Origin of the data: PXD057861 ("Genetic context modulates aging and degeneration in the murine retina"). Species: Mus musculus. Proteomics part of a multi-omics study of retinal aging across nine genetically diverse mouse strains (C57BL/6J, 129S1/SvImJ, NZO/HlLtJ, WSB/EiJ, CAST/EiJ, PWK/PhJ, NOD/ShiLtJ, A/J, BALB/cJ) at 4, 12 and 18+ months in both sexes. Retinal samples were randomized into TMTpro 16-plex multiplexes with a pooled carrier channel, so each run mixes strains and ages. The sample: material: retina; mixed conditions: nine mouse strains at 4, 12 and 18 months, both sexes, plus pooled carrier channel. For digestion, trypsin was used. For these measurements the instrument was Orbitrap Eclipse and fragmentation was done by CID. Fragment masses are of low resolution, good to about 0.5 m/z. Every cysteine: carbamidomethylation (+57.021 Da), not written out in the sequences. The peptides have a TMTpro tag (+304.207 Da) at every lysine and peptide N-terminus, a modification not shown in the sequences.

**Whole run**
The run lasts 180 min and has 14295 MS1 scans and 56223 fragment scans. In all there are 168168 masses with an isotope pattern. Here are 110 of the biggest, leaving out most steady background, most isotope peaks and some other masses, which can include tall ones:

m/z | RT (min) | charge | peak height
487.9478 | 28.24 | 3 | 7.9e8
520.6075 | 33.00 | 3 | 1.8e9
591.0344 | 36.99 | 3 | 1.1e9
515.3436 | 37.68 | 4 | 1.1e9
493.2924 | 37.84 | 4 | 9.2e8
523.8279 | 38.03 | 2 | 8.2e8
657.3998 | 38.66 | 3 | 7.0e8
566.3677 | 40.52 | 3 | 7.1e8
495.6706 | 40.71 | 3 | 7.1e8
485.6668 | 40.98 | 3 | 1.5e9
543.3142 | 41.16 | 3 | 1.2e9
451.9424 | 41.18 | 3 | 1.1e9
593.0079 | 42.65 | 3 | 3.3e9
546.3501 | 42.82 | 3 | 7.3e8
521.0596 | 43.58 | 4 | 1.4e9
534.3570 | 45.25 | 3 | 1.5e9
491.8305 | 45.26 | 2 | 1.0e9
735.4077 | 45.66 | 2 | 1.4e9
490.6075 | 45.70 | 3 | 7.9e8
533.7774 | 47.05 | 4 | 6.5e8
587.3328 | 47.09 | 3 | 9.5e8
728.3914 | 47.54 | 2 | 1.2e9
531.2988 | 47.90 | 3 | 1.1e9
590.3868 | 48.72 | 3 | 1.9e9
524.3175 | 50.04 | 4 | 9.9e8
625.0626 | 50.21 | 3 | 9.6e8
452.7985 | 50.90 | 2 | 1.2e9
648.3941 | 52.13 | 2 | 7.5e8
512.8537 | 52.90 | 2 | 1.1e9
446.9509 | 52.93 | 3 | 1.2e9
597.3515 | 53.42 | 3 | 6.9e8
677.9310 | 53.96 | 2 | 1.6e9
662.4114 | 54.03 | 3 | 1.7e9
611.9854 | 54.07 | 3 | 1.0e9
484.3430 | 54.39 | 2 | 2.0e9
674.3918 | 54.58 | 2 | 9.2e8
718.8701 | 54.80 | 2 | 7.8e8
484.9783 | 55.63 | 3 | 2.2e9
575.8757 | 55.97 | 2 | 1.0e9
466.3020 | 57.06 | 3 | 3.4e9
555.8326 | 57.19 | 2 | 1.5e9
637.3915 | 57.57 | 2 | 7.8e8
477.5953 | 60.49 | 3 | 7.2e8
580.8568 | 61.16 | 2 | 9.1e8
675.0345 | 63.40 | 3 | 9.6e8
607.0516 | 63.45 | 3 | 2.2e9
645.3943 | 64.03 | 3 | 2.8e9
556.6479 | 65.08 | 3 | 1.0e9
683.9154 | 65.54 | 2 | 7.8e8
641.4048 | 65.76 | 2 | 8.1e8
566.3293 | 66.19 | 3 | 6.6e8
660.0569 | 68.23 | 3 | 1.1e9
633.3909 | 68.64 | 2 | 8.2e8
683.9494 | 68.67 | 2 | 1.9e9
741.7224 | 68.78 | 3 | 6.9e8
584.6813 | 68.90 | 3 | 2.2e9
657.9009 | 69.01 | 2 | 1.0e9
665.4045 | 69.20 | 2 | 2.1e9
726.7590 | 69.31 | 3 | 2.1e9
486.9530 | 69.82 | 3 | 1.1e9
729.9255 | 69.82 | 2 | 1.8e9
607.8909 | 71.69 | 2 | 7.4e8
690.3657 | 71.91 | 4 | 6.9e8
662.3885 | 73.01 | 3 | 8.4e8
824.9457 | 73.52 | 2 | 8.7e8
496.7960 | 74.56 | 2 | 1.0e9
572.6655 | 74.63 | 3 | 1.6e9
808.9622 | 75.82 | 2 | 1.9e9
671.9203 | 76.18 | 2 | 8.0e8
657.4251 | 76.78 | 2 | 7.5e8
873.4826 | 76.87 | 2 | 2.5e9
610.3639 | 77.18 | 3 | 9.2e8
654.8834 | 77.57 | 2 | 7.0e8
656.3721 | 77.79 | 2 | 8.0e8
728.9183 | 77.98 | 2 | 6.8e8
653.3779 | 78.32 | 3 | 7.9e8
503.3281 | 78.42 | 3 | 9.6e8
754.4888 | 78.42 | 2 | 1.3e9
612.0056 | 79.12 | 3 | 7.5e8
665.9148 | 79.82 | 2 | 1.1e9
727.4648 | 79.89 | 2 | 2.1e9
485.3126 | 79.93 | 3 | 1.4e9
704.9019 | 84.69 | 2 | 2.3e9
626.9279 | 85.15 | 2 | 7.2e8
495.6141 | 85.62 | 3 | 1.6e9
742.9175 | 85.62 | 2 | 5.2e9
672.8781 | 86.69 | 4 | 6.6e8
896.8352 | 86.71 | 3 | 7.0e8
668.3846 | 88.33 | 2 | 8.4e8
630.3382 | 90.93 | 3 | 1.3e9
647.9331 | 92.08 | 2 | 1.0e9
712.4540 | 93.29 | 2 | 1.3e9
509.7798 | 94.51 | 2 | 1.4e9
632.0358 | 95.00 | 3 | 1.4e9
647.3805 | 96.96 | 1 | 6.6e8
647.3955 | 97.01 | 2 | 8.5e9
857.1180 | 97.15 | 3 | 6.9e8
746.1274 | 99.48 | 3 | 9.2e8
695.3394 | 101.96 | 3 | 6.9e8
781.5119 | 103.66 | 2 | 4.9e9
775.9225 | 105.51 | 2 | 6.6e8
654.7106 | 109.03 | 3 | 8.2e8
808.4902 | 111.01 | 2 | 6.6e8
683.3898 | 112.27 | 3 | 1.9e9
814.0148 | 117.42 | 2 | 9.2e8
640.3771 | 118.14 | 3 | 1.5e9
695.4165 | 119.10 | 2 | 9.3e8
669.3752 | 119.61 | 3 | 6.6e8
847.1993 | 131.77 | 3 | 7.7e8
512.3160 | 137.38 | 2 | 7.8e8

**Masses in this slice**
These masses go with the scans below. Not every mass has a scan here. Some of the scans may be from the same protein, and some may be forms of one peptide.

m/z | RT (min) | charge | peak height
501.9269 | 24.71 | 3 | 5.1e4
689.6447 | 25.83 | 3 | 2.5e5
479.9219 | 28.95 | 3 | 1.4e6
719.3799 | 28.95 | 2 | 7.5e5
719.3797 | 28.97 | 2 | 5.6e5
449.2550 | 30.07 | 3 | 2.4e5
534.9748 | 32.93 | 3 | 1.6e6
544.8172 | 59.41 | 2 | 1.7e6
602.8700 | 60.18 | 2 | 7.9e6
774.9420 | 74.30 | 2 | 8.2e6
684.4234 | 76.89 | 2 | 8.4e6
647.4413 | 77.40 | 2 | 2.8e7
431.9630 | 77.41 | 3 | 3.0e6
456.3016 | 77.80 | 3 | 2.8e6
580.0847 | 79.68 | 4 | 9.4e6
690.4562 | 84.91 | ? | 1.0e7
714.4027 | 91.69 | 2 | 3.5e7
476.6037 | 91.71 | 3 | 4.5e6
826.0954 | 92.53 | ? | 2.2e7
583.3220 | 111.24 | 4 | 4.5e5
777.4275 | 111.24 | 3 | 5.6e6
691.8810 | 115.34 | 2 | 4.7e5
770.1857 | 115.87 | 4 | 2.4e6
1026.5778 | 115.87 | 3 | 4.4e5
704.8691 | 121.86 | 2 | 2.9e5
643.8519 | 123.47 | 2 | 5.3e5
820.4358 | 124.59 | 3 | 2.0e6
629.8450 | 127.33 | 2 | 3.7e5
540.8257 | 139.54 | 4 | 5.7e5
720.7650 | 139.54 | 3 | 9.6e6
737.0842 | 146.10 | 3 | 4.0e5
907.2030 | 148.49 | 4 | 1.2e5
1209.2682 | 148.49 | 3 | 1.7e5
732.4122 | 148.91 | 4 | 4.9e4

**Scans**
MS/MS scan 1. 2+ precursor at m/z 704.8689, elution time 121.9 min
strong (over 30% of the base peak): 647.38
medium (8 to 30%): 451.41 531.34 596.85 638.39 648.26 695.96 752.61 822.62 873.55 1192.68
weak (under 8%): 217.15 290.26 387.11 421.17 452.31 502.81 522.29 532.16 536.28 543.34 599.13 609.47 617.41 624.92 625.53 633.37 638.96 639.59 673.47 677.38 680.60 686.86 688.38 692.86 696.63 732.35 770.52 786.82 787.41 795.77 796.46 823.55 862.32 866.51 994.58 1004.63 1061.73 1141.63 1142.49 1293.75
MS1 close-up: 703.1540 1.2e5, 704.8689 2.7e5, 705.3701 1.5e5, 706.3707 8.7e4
Putative peptide: LQMPVMGMTP (confidence 0.99)
Identified fragments: 217.15: y2 | 536.28: y5 | 677.38: b3 | 695.96: parent-18^2+ | 732.35: y7 | 873.55: b5 | 1004.63: b6 | 1061.73: b7 | 1192.68: b8 | 1293.75: b9

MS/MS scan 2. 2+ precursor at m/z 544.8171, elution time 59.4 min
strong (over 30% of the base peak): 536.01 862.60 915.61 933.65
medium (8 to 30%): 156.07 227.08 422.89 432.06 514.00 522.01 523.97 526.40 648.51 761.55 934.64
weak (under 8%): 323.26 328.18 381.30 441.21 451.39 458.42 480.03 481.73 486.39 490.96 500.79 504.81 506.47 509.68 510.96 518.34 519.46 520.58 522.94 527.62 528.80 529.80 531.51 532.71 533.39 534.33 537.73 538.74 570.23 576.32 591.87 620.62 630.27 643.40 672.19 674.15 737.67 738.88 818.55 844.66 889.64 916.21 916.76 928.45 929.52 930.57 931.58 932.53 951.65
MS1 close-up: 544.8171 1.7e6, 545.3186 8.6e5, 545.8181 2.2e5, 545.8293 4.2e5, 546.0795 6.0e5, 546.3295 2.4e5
Putative peptide: TIELTAH (confidence 0.95)
Identified fragments: 156.07: y1 | 227.08: y2 | 328.18: y3 | 519.46: b2 | 520.58: b2 isotope | 536.01: parent-18^2+ | 648.51: b3 | 761.55: b4 | 844.66: b5-18 | 862.60: b5 | 915.61: b6-18 | 933.65: b6 | 934.64: b6 isotope

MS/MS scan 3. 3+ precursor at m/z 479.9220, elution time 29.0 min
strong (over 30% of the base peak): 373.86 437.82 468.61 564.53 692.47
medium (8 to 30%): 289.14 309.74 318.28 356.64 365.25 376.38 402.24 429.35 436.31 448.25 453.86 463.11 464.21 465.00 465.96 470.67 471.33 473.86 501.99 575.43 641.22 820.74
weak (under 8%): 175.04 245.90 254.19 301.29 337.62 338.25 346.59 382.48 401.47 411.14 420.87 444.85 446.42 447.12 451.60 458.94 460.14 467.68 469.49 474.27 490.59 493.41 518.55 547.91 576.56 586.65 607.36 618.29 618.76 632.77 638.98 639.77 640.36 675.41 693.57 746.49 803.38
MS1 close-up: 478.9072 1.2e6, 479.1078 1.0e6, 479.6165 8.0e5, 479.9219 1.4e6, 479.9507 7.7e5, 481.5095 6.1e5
Putative peptide: ANQQQQFNR (confidence 0.99)
Identified fragments: 289.14: y2 | 373.86: b4^2+ | 376.38: b1 | 436.31: y3 | 437.82: b5^2+ | 501.99: b6^2+ | 564.53: y4 | 575.43: b7^2+ | 692.47: y5 | 693.57: y5 isotope | 746.49: b4 | 820.74: y6

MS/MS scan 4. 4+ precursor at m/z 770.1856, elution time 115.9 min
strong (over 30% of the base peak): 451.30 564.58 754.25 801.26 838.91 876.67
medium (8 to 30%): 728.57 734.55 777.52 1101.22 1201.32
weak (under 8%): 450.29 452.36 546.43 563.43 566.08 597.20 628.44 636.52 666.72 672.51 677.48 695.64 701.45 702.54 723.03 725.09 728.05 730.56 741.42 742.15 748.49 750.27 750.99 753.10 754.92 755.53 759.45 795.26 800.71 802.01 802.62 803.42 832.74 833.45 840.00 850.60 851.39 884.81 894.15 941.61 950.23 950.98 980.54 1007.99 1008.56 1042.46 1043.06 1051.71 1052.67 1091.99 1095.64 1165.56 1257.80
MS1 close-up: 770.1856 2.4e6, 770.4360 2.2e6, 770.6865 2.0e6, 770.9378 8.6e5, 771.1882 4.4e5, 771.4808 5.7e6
Putative peptide: AFLNTEDKGDSLDSVEALIK (confidence 0.99)
Identified fragments: 451.30: y1 | 452.36: y1 isotope | 564.58: y2 | 677.48: y3 | 750.27: b4 | 833.45: b5-18 | 850.60: b10^2+ | 894.15: b11^2+ | 1007.99: b13^2+ | 1051.71: b14^2+ | 1095.64: b7 | 1101.22: b15^2+ | 1165.56: b16^2+ | 1201.32: b17^2+ | 1257.80: b18^2+

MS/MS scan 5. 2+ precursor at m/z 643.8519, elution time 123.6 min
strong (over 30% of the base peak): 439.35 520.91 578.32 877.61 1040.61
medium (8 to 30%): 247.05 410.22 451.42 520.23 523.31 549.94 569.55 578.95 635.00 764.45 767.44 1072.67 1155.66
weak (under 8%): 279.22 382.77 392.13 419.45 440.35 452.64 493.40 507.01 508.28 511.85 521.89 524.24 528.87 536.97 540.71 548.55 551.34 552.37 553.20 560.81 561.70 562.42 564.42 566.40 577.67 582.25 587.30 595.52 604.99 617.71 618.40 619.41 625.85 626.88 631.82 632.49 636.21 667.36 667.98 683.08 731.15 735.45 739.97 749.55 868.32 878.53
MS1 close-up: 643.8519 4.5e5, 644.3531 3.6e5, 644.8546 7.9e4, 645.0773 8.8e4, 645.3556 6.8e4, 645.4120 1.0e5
Putative peptide: NTPFLYDL (confidence 0.99)
Identified fragments: 247.05: y2 | 392.13: y3-18 | 410.22: y3 | 520.23: b2 | 523.31: y4 | 524.24: y4 isotope | 635.00: parent-18^2+ | 764.45: b4 | 767.44: y6 | 877.61: b5 | 878.53: b5 isotope | 1040.61: b6 | 1155.66: b7

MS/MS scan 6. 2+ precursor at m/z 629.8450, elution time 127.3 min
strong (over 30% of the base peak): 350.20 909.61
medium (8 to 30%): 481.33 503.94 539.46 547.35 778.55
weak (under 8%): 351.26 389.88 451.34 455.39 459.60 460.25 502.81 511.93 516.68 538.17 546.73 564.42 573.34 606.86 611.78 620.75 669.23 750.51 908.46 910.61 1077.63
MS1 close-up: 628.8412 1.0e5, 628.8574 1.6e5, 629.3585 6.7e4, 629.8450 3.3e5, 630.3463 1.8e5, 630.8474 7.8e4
Putative peptide: GFLGVMPAY (confidence 0.99)
Identified fragments: 350.20: y3 | 351.26: y3 isotope | 481.33: y4 | 620.75: parent-18^2+ | 778.55: b5 | 909.61: b6 | 910.61: b6 isotope | 1077.63: b8

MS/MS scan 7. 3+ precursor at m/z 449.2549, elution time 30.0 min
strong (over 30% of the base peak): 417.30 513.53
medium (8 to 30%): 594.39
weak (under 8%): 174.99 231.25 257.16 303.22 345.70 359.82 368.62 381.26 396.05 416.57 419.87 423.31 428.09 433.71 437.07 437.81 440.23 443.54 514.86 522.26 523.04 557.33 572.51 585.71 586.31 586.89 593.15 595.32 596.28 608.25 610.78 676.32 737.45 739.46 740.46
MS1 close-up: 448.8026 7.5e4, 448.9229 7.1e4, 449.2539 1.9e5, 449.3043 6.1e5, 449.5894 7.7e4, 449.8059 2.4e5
Putative peptide: RQEDPLQR (confidence 0.99)
Identified fragments: 174.99: y1 | 359.82: b3^2+ | 417.30: b4^2+ | 513.53: y4 or b6-18^2+ | 522.26: b6^2+ | 586.31: b7^2+

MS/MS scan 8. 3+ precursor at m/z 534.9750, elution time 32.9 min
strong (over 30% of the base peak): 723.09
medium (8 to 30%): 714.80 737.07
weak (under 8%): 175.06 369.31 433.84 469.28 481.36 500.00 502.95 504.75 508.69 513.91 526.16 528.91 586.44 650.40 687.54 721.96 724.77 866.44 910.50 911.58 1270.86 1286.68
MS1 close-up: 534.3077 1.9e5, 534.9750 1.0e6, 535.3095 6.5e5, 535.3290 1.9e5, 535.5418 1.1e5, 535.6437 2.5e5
Putative peptide: KEAAYQER (confidence 0.99)
Identified fragments: 175.06: y1 | 504.75: b4^2+ | 586.44: b5^2+ | 650.40: b6^2+ | 714.80: b7^2+ | 737.07: y6

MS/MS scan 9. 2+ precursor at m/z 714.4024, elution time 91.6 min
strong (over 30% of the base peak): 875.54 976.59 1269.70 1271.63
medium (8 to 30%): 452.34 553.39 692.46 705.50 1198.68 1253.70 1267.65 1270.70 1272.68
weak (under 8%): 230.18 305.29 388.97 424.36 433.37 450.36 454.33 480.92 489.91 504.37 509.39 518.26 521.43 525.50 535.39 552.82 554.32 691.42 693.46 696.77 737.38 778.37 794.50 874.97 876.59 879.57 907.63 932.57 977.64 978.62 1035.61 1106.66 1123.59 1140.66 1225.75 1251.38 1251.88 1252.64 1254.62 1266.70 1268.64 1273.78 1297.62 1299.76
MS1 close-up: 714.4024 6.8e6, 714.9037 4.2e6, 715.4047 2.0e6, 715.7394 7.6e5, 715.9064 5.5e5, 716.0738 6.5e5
Putative peptide: QVFGAFGEIR (confidence 0.90)
Identified fragments: 504.37: a2 | 692.46: y6 | 693.46: y6 isotope | 705.50: parent-18^2+ | 978.62: y9-17 | 1123.59: b8-17 | 1140.66: b8 | 1225.75: a9 | 1253.70: b9 | 1254.62: b9 isotope

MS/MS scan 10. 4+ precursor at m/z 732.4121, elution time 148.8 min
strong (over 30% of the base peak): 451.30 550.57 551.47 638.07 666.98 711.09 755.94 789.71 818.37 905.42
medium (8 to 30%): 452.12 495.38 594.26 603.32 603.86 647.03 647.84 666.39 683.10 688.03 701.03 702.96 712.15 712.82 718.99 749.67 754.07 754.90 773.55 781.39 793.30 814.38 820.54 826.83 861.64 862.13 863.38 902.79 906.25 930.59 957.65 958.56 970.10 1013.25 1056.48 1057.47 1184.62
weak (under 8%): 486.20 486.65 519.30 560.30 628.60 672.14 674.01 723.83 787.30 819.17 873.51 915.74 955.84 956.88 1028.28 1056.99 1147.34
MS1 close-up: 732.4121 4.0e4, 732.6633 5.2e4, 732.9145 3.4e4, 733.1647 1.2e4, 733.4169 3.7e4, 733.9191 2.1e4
Putative peptide: QLGVAESESSGAPIDLLYELVK (confidence 0.99)
Identified fragments: 451.30: y1 | 452.12: y1 isotope | 550.57: y2 | 551.47: y2 isotope | 603.32: b3 | 666.39: b11-18^2+ | 711.09: b12^2+ | 754.07: y10^2+ | 773.55: b5 | 789.71: y11^2+ | 818.37: y12^2+ | 861.64: y13^2+ | 873.51: b15^2+ | 905.42: y14^2+ | 1013.25: y16^2+

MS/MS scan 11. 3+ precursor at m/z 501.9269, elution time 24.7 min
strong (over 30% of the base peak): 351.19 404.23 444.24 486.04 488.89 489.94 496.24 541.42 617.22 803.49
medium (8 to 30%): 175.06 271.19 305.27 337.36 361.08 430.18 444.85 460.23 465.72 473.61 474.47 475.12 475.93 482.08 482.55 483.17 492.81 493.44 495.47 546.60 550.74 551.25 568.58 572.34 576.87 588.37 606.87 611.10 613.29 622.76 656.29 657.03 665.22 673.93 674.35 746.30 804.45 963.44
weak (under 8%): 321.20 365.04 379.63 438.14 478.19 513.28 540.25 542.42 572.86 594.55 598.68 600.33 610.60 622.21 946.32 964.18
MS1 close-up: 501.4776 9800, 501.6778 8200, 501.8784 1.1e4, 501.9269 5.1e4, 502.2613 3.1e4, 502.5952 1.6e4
Putative peptide: VHCGEQQSVR (confidence 0.99)
Identified fragments: 175.06: y1 | 271.19: b2^2+ | 351.19: b3^2+ | 361.08: y3 | 379.63: b4^2+ | 404.23: b1 | 444.24: b5^2+ | 482.55: y8^2+ | 488.89: y4 | 496.24: parent-18^3+ | 513.28: a2 | 541.42: b2 | 542.42: b2 isotope | 550.74: y9^2+ | 572.34: b7^2+ | 600.33: y5-17 | 606.87: b8-18^2+ | 617.22: y5 | 656.29: b9-18^2+ | 665.22: b9^2+ | 746.30: y6 | 803.49: y7 | 804.45: y7 isotope | 946.32: y8-17 | 963.44: y8

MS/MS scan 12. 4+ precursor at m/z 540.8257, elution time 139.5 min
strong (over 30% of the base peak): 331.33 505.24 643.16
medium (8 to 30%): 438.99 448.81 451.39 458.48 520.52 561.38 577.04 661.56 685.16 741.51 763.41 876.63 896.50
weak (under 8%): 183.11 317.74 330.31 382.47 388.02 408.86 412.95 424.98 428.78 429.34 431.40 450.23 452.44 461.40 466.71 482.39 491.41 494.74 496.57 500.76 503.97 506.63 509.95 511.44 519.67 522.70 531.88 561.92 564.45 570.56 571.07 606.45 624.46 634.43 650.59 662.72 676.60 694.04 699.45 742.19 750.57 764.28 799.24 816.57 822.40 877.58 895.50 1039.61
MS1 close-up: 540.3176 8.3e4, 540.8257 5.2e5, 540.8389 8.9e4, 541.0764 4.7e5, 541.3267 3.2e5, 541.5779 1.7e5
Putative peptide: SLEEIYLFSLPIK (confidence 0.99)
Identified fragments: 331.33: y3^2+ | 388.02: y4^2+ | 431.40: y5^2+ | 438.99: b5^2+ | 451.39: y1 | 452.44: y1 isotope | 505.24: b2 or y6^2+ | 520.52: b6^2+ | 561.38: y7^2+ | 564.45: y2 | 577.04: b7^2+ | 634.43: b3 | 643.16: y8^2+ | 650.59: b8^2+ | 661.56: y3 | 662.72: y3 isotope | 685.16: b9-18^2+ | 694.04: b9^2+ | 699.45: y9^2+ | 741.51: b10-18^2+ | 763.41: b4 | 799.24: b11^2+ | 876.63: b5 | 877.58: b5 isotope | 1039.61: b6

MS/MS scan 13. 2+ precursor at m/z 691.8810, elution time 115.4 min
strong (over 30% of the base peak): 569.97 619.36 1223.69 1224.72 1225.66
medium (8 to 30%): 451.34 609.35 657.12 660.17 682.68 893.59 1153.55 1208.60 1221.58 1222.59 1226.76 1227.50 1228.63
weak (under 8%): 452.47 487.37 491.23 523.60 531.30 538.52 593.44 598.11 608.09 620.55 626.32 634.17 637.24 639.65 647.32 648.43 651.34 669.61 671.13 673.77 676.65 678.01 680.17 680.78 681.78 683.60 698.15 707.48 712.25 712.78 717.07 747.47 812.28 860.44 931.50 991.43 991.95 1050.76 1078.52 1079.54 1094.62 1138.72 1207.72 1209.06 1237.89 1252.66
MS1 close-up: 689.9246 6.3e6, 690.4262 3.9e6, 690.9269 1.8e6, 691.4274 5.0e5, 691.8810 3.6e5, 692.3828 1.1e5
Putative peptide: FALAWWER (confidence 0.90)
Identified fragments: 682.68: parent-18^2+ | 707.48: b4 | 747.47: y5 | 860.44: y6 | 893.59: b5 | 931.50: y7 | 1208.60: b7

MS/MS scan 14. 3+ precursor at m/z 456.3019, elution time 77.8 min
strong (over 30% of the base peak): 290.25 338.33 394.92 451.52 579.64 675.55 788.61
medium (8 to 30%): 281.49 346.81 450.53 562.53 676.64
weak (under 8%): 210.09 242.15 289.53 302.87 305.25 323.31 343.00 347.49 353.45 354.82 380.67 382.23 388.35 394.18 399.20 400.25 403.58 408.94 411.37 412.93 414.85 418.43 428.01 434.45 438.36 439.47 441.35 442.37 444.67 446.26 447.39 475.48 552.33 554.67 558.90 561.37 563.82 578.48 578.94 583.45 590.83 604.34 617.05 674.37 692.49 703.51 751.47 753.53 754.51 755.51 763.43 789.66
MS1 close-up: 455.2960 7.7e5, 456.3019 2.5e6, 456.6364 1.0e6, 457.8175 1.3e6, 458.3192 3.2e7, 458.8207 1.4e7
Putative peptide: VSALIQK (confidence 0.70)
Identified fragments: 290.25: y2^2+ | 338.33: b4^2+ | 346.81: y3^2+ | 394.92: b5^2+ | 403.58: y4^2+ | 434.45: y1-17 | 451.52: y1 | 562.53: b3 | 579.64: y2 | 675.55: b4 | 676.64: b4 isotope | 692.49: y3 | 788.61: b5 | 789.66: b5 isotope

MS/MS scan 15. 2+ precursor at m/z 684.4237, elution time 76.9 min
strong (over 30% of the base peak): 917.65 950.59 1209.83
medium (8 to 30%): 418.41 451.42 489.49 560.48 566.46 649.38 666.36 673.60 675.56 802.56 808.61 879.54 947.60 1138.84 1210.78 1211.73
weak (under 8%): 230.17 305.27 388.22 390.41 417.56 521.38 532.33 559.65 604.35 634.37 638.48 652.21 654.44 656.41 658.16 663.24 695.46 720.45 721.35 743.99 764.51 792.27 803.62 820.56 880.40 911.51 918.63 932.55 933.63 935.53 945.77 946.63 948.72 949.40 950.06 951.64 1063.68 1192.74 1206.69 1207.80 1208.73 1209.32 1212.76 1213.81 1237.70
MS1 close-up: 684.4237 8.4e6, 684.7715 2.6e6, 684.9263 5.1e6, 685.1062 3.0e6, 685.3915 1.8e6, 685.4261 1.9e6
Putative peptide: LAALEDK (confidence 0.99)
Identified fragments: 390.41: a1 | 418.41: b1 | 451.42: y1 | 489.49: b2 | 560.48: b3 | 566.46: y2 | 673.60: b4 | 675.56: parent-18^2+ | 695.46: y3 | 802.56: b5 | 803.62: b5 isotope | 808.61: y4 | 879.54: y5 | 880.40: y5 isotope | 917.65: b6 | 918.63: b6 isotope | 933.63: y6-17 | 950.59: y6 | 951.64: y6 isotope

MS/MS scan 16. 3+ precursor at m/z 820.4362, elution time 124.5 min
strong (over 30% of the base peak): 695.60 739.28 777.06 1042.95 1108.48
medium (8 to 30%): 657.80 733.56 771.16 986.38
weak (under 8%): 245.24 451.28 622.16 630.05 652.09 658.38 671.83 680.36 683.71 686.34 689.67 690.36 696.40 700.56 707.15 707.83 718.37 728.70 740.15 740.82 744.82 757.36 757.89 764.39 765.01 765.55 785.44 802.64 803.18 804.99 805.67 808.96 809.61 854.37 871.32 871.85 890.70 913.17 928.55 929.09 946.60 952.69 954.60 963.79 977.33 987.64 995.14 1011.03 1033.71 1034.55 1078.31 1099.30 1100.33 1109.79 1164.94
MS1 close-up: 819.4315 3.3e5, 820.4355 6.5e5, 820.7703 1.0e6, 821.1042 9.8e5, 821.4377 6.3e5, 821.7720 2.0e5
Putative peptide: IITHPNFNGNTLDNDIMLI (confidence 0.70)
Identified fragments: 245.24: y2 | 657.80: y12-18^2+ or b15^3+ | 707.15: b10^2+ | 757.36: b11^2+ | 986.38: b15^2+ | 1042.95: b16^2+ | 1108.48: b17^2+ | 1109.79: b7-18

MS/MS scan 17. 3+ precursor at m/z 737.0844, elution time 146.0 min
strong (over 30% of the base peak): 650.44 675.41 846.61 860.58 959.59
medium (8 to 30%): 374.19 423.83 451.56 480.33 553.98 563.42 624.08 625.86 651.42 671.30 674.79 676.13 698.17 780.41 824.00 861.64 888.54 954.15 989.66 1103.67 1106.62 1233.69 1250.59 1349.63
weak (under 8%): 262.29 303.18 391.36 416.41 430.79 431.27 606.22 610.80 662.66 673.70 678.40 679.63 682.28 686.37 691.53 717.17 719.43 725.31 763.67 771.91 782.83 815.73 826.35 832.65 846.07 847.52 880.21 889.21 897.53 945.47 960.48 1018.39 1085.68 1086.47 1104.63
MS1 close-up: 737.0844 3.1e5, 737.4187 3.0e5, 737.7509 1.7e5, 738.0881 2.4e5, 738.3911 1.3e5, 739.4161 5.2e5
Putative peptide: ITMPVIFNEPLSFLQR (confidence 0.99)
Identified fragments: 303.18: y2 | 416.41: y3 | 423.83: b5^2+ | 430.79: y7^2+ | 480.33: b6^2+ | 553.98: b7^2+ | 563.42: y4 | 625.86: y10^2+ | 650.44: y5 or b3 | 675.41: b9^2+ | 780.41: y13^2+ or b11^2+ | 824.00: b12^2+ | 846.07: y14^2+ | 846.61: b5 | 847.52: b5 isotope | 860.58: y7 | 861.64: y7 isotope | 897.53: b13^2+ | 954.15: b14^2+ | 959.59: b6 | 960.48: b6 isotope | 989.66: y8 | 1085.68: y9-18 | 1103.67: y9 | 1104.63: y9 isotope | 1106.62: b7 | 1233.69: y10-17 | 1250.59: y10

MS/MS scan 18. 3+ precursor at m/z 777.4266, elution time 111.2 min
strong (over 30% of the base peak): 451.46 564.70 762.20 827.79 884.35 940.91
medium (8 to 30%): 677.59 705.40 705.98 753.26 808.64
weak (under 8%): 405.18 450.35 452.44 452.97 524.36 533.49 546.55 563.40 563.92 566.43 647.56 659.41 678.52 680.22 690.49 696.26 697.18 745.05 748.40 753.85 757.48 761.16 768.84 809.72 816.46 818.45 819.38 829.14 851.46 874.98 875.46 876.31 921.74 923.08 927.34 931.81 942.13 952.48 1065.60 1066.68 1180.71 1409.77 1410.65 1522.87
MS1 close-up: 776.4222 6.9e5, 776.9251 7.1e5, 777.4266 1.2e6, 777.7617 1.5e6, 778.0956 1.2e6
Putative peptide: NFNGNTLDNDIMLIK (confidence 0.99)
Identified fragments: 451.46: y1 | 452.44: y1 isotope | 564.70: y2 | 677.59: y3 | 678.52: y3 isotope | 705.40: b10^2+ | 753.26: b11-18^2+ | 762.20: b11^2+ | 808.64: y4 | 809.72: y4 isotope | 818.45: b12-18^2+ | 827.79: b12^2+ | 884.35: b13^2+ | 931.81: b14-18^2+ | 940.91: b14^2+ | 952.48: b6 | 1065.60: b7 | 1066.68: b7 isotope | 1409.77: b10 | 1410.65: b10 isotope

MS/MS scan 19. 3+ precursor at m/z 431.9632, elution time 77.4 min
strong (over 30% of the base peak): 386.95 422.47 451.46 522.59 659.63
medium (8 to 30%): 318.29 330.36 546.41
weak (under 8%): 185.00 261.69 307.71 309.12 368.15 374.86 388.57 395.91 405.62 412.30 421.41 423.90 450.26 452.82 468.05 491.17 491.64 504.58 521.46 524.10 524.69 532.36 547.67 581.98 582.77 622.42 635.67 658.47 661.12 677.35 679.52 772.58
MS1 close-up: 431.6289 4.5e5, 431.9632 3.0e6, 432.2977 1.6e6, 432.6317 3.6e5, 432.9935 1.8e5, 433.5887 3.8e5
Putative peptide: GAIILAK (confidence 0.95)
Identified fragments: 318.29: y3^2+ | 330.36: b4^2+ | 374.86: y4^2+ | 386.95: b5^2+ | 422.47: b6^2+ | 451.46: y1 | 522.59: y2 | 546.41: b3 | 635.67: y3 | 659.63: b4 | 772.58: b5

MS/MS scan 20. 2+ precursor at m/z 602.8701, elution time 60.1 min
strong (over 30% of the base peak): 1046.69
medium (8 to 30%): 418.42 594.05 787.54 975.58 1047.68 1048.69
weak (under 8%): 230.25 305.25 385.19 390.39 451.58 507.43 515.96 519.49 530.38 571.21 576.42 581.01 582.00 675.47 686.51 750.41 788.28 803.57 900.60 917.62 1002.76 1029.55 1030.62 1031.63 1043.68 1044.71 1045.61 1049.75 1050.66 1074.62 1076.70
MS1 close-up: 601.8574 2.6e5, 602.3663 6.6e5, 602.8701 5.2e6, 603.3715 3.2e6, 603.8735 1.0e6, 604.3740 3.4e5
Putative peptide: LTGVQNLR (confidence 0.99)
Identified fragments: 390.39: a1 | 418.42: b1 | 519.49: b2 | 530.38: y4 | 576.42: b3 | 594.05: parent-18^2+ | 675.47: b4 | 686.51: y6 | 787.54: y7 | 803.57: b5 | 900.60: b6-17 | 917.62: b6 | 1030.62: b7 | 1031.63: b7 isotope

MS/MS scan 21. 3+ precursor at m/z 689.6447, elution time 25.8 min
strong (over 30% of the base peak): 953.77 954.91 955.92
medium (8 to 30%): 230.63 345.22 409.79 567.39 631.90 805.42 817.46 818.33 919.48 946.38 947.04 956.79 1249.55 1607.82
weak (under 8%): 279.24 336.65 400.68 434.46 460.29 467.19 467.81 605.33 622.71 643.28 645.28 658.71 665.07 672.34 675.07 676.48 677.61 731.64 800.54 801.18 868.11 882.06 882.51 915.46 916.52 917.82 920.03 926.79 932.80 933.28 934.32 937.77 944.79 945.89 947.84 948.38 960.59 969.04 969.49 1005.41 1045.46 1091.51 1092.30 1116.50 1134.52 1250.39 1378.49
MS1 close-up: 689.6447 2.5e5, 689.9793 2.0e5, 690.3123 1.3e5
Putative peptide: EGGGAEEAEDEGGDRER (confidence 0.99)
Identified fragments: 230.63: y3^2+ | 345.22: y6^2+ | 409.79: y7^2+ | 460.29: y3 | 467.19: y8^2+ | 567.39: y10^2+ | 605.33: b4 | 631.90: y11^2+ | 676.48: b5 | 677.61: b5 isotope | 805.42: b6 | 817.46: y16^2+ | 882.51: b15^2+ | 915.46: y8-18 | 933.28: y8 | 934.32: b7 | 947.04: b16^2+ | 1005.41: b8 | 1045.46: y9-17 | 1134.52: b9 | 1249.55: b10 | 1250.39: b10 isotope | 1378.49: b11 | 1607.82: b14

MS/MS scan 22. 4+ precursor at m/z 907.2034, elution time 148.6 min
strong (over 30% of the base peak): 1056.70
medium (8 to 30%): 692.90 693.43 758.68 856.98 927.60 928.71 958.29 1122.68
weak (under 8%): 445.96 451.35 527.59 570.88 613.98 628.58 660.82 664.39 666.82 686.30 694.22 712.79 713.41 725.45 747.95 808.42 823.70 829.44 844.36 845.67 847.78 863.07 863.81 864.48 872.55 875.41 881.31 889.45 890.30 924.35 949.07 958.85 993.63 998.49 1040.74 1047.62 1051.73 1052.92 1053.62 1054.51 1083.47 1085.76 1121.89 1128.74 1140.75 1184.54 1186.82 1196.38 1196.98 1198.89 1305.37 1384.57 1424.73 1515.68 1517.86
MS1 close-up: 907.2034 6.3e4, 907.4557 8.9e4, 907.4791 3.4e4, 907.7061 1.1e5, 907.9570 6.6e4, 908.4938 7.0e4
Putative peptide: QTSSSEESDEMPVPDSESVFIIPGSVLLWR (confidence 0.90)
Identified fragments: 686.30: y5 | 692.90: b10^2+ | 758.68: b11^2+ | 924.35: b6 | 927.60: y8 | 958.29: y17^2+ | 1040.74: y9 | 1053.62: b7 | 1122.68: b8-18 | 1384.57: b10 | 1515.68: b11

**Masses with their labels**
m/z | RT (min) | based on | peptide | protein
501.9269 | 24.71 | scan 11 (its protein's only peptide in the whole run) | VHCGEQQSVR | Znfx1 (rests on one peptide)
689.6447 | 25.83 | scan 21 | EGGGAEEAEDEGGDRER | Akap17a
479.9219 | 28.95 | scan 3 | ANQQQQFNR | Sptan1
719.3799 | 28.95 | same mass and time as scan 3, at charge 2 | ANQQQQFNR | Sptan1
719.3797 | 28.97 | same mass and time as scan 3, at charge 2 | ANQQQQFNR | Sptan1
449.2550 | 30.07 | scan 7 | RQEDPLQR | Srcin1
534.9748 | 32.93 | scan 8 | KEAAYQER | Rbm25
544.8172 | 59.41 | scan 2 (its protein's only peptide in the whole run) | TIELTAH | Aqp5 (rests on one peptide)
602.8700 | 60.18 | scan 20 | LTGVQNLR | Sptan1
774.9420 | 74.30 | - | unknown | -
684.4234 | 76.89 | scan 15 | LAALEDK | Sptan1
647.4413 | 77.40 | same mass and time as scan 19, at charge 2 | GAIILAK | Rps2
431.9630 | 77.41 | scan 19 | GAIILAK | Rps2
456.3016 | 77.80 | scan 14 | VSALIQK (uncertain) | -
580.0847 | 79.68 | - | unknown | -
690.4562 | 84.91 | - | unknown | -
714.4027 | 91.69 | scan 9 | QVFGAFGEIR | Akap17a
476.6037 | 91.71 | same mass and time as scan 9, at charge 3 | QVFGAFGEIR | Akap17a
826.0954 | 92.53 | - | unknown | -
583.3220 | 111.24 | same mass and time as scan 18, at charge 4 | NFNGNTLDNDIMLIK | Trypsin (P00761) of Sus scrofa, a contaminant
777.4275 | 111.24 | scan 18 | NFNGNTLDNDIMLIK | Trypsin (P00761) of Sus scrofa, a contaminant
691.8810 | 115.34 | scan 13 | FALAWWER | Srcin1
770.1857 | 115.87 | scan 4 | AFLNTEDKGDSLDSVEALIK | Sptan1
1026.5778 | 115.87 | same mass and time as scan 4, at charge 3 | AFLNTEDKGDSLDSVEALIK | Sptan1
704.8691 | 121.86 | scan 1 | LQMPVMGMTP | Dpysl4
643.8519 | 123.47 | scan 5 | NTPFLYDL | Rbbp4 (or a close relative)
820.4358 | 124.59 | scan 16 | IITHPNFNGNTLDNDIMLI (uncertain) | Trypsin (P00761) of Sus scrofa, a contaminant, if the peptide is right
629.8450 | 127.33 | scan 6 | GFLGVMPAY | Crym
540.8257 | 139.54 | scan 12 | SLEEIYLFSLPIK | Rps2
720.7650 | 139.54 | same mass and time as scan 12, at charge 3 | SLEEIYLFSLPIK | Rps2
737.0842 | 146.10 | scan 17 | ITMPVIFNEPLSFLQR | Osbpl1a
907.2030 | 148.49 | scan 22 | QTSSSEESDEMPVPDSESVFIIPGSVLLWR | Osbpl1a
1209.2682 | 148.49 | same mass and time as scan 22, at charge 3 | QTSSSEESDEMPVPDSESVFIIPGSVLLWR | Osbpl1a
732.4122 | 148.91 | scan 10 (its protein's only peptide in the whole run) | QLGVAESESSGAPIDLLYELVK | Wiz (rests on one peptide)

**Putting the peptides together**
- Scans 3, 4, 15 and 20: 4 peptides of Spectrin alpha chain, non-erythrocytic 1 (Sptan1, P16546). These scans cover residues 304-310, 677-685, 1466-1485 and 1796-1803 of its 2472 residues.
- Scans 7 and 13: 2 peptides of SRC kinase signaling inhibitor 1 (Srcin1, Q9QWI6). These scans cover residues 10-17 and 770-777 of its 1250 residues.
- Scans 9 and 21: 2 peptides of A-kinase anchoring protein 17A (Akap17a, A0AAA9WW07). These scans cover residues 232-241 and 658-674 of its 717 residues.
- Scans 12 and 19: 2 peptides of Small ribosomal subunit protein uS5 (Rps2, P25444). These scans cover residues 77-89 and 153-159 of its 293 residues.
- Scans 17 and 22: 2 peptides of Oxysterol-binding protein-related protein 1 (Osbpl1a, Q91XL9). These scans cover residues 564-579 and 806-835 of its 950 residues.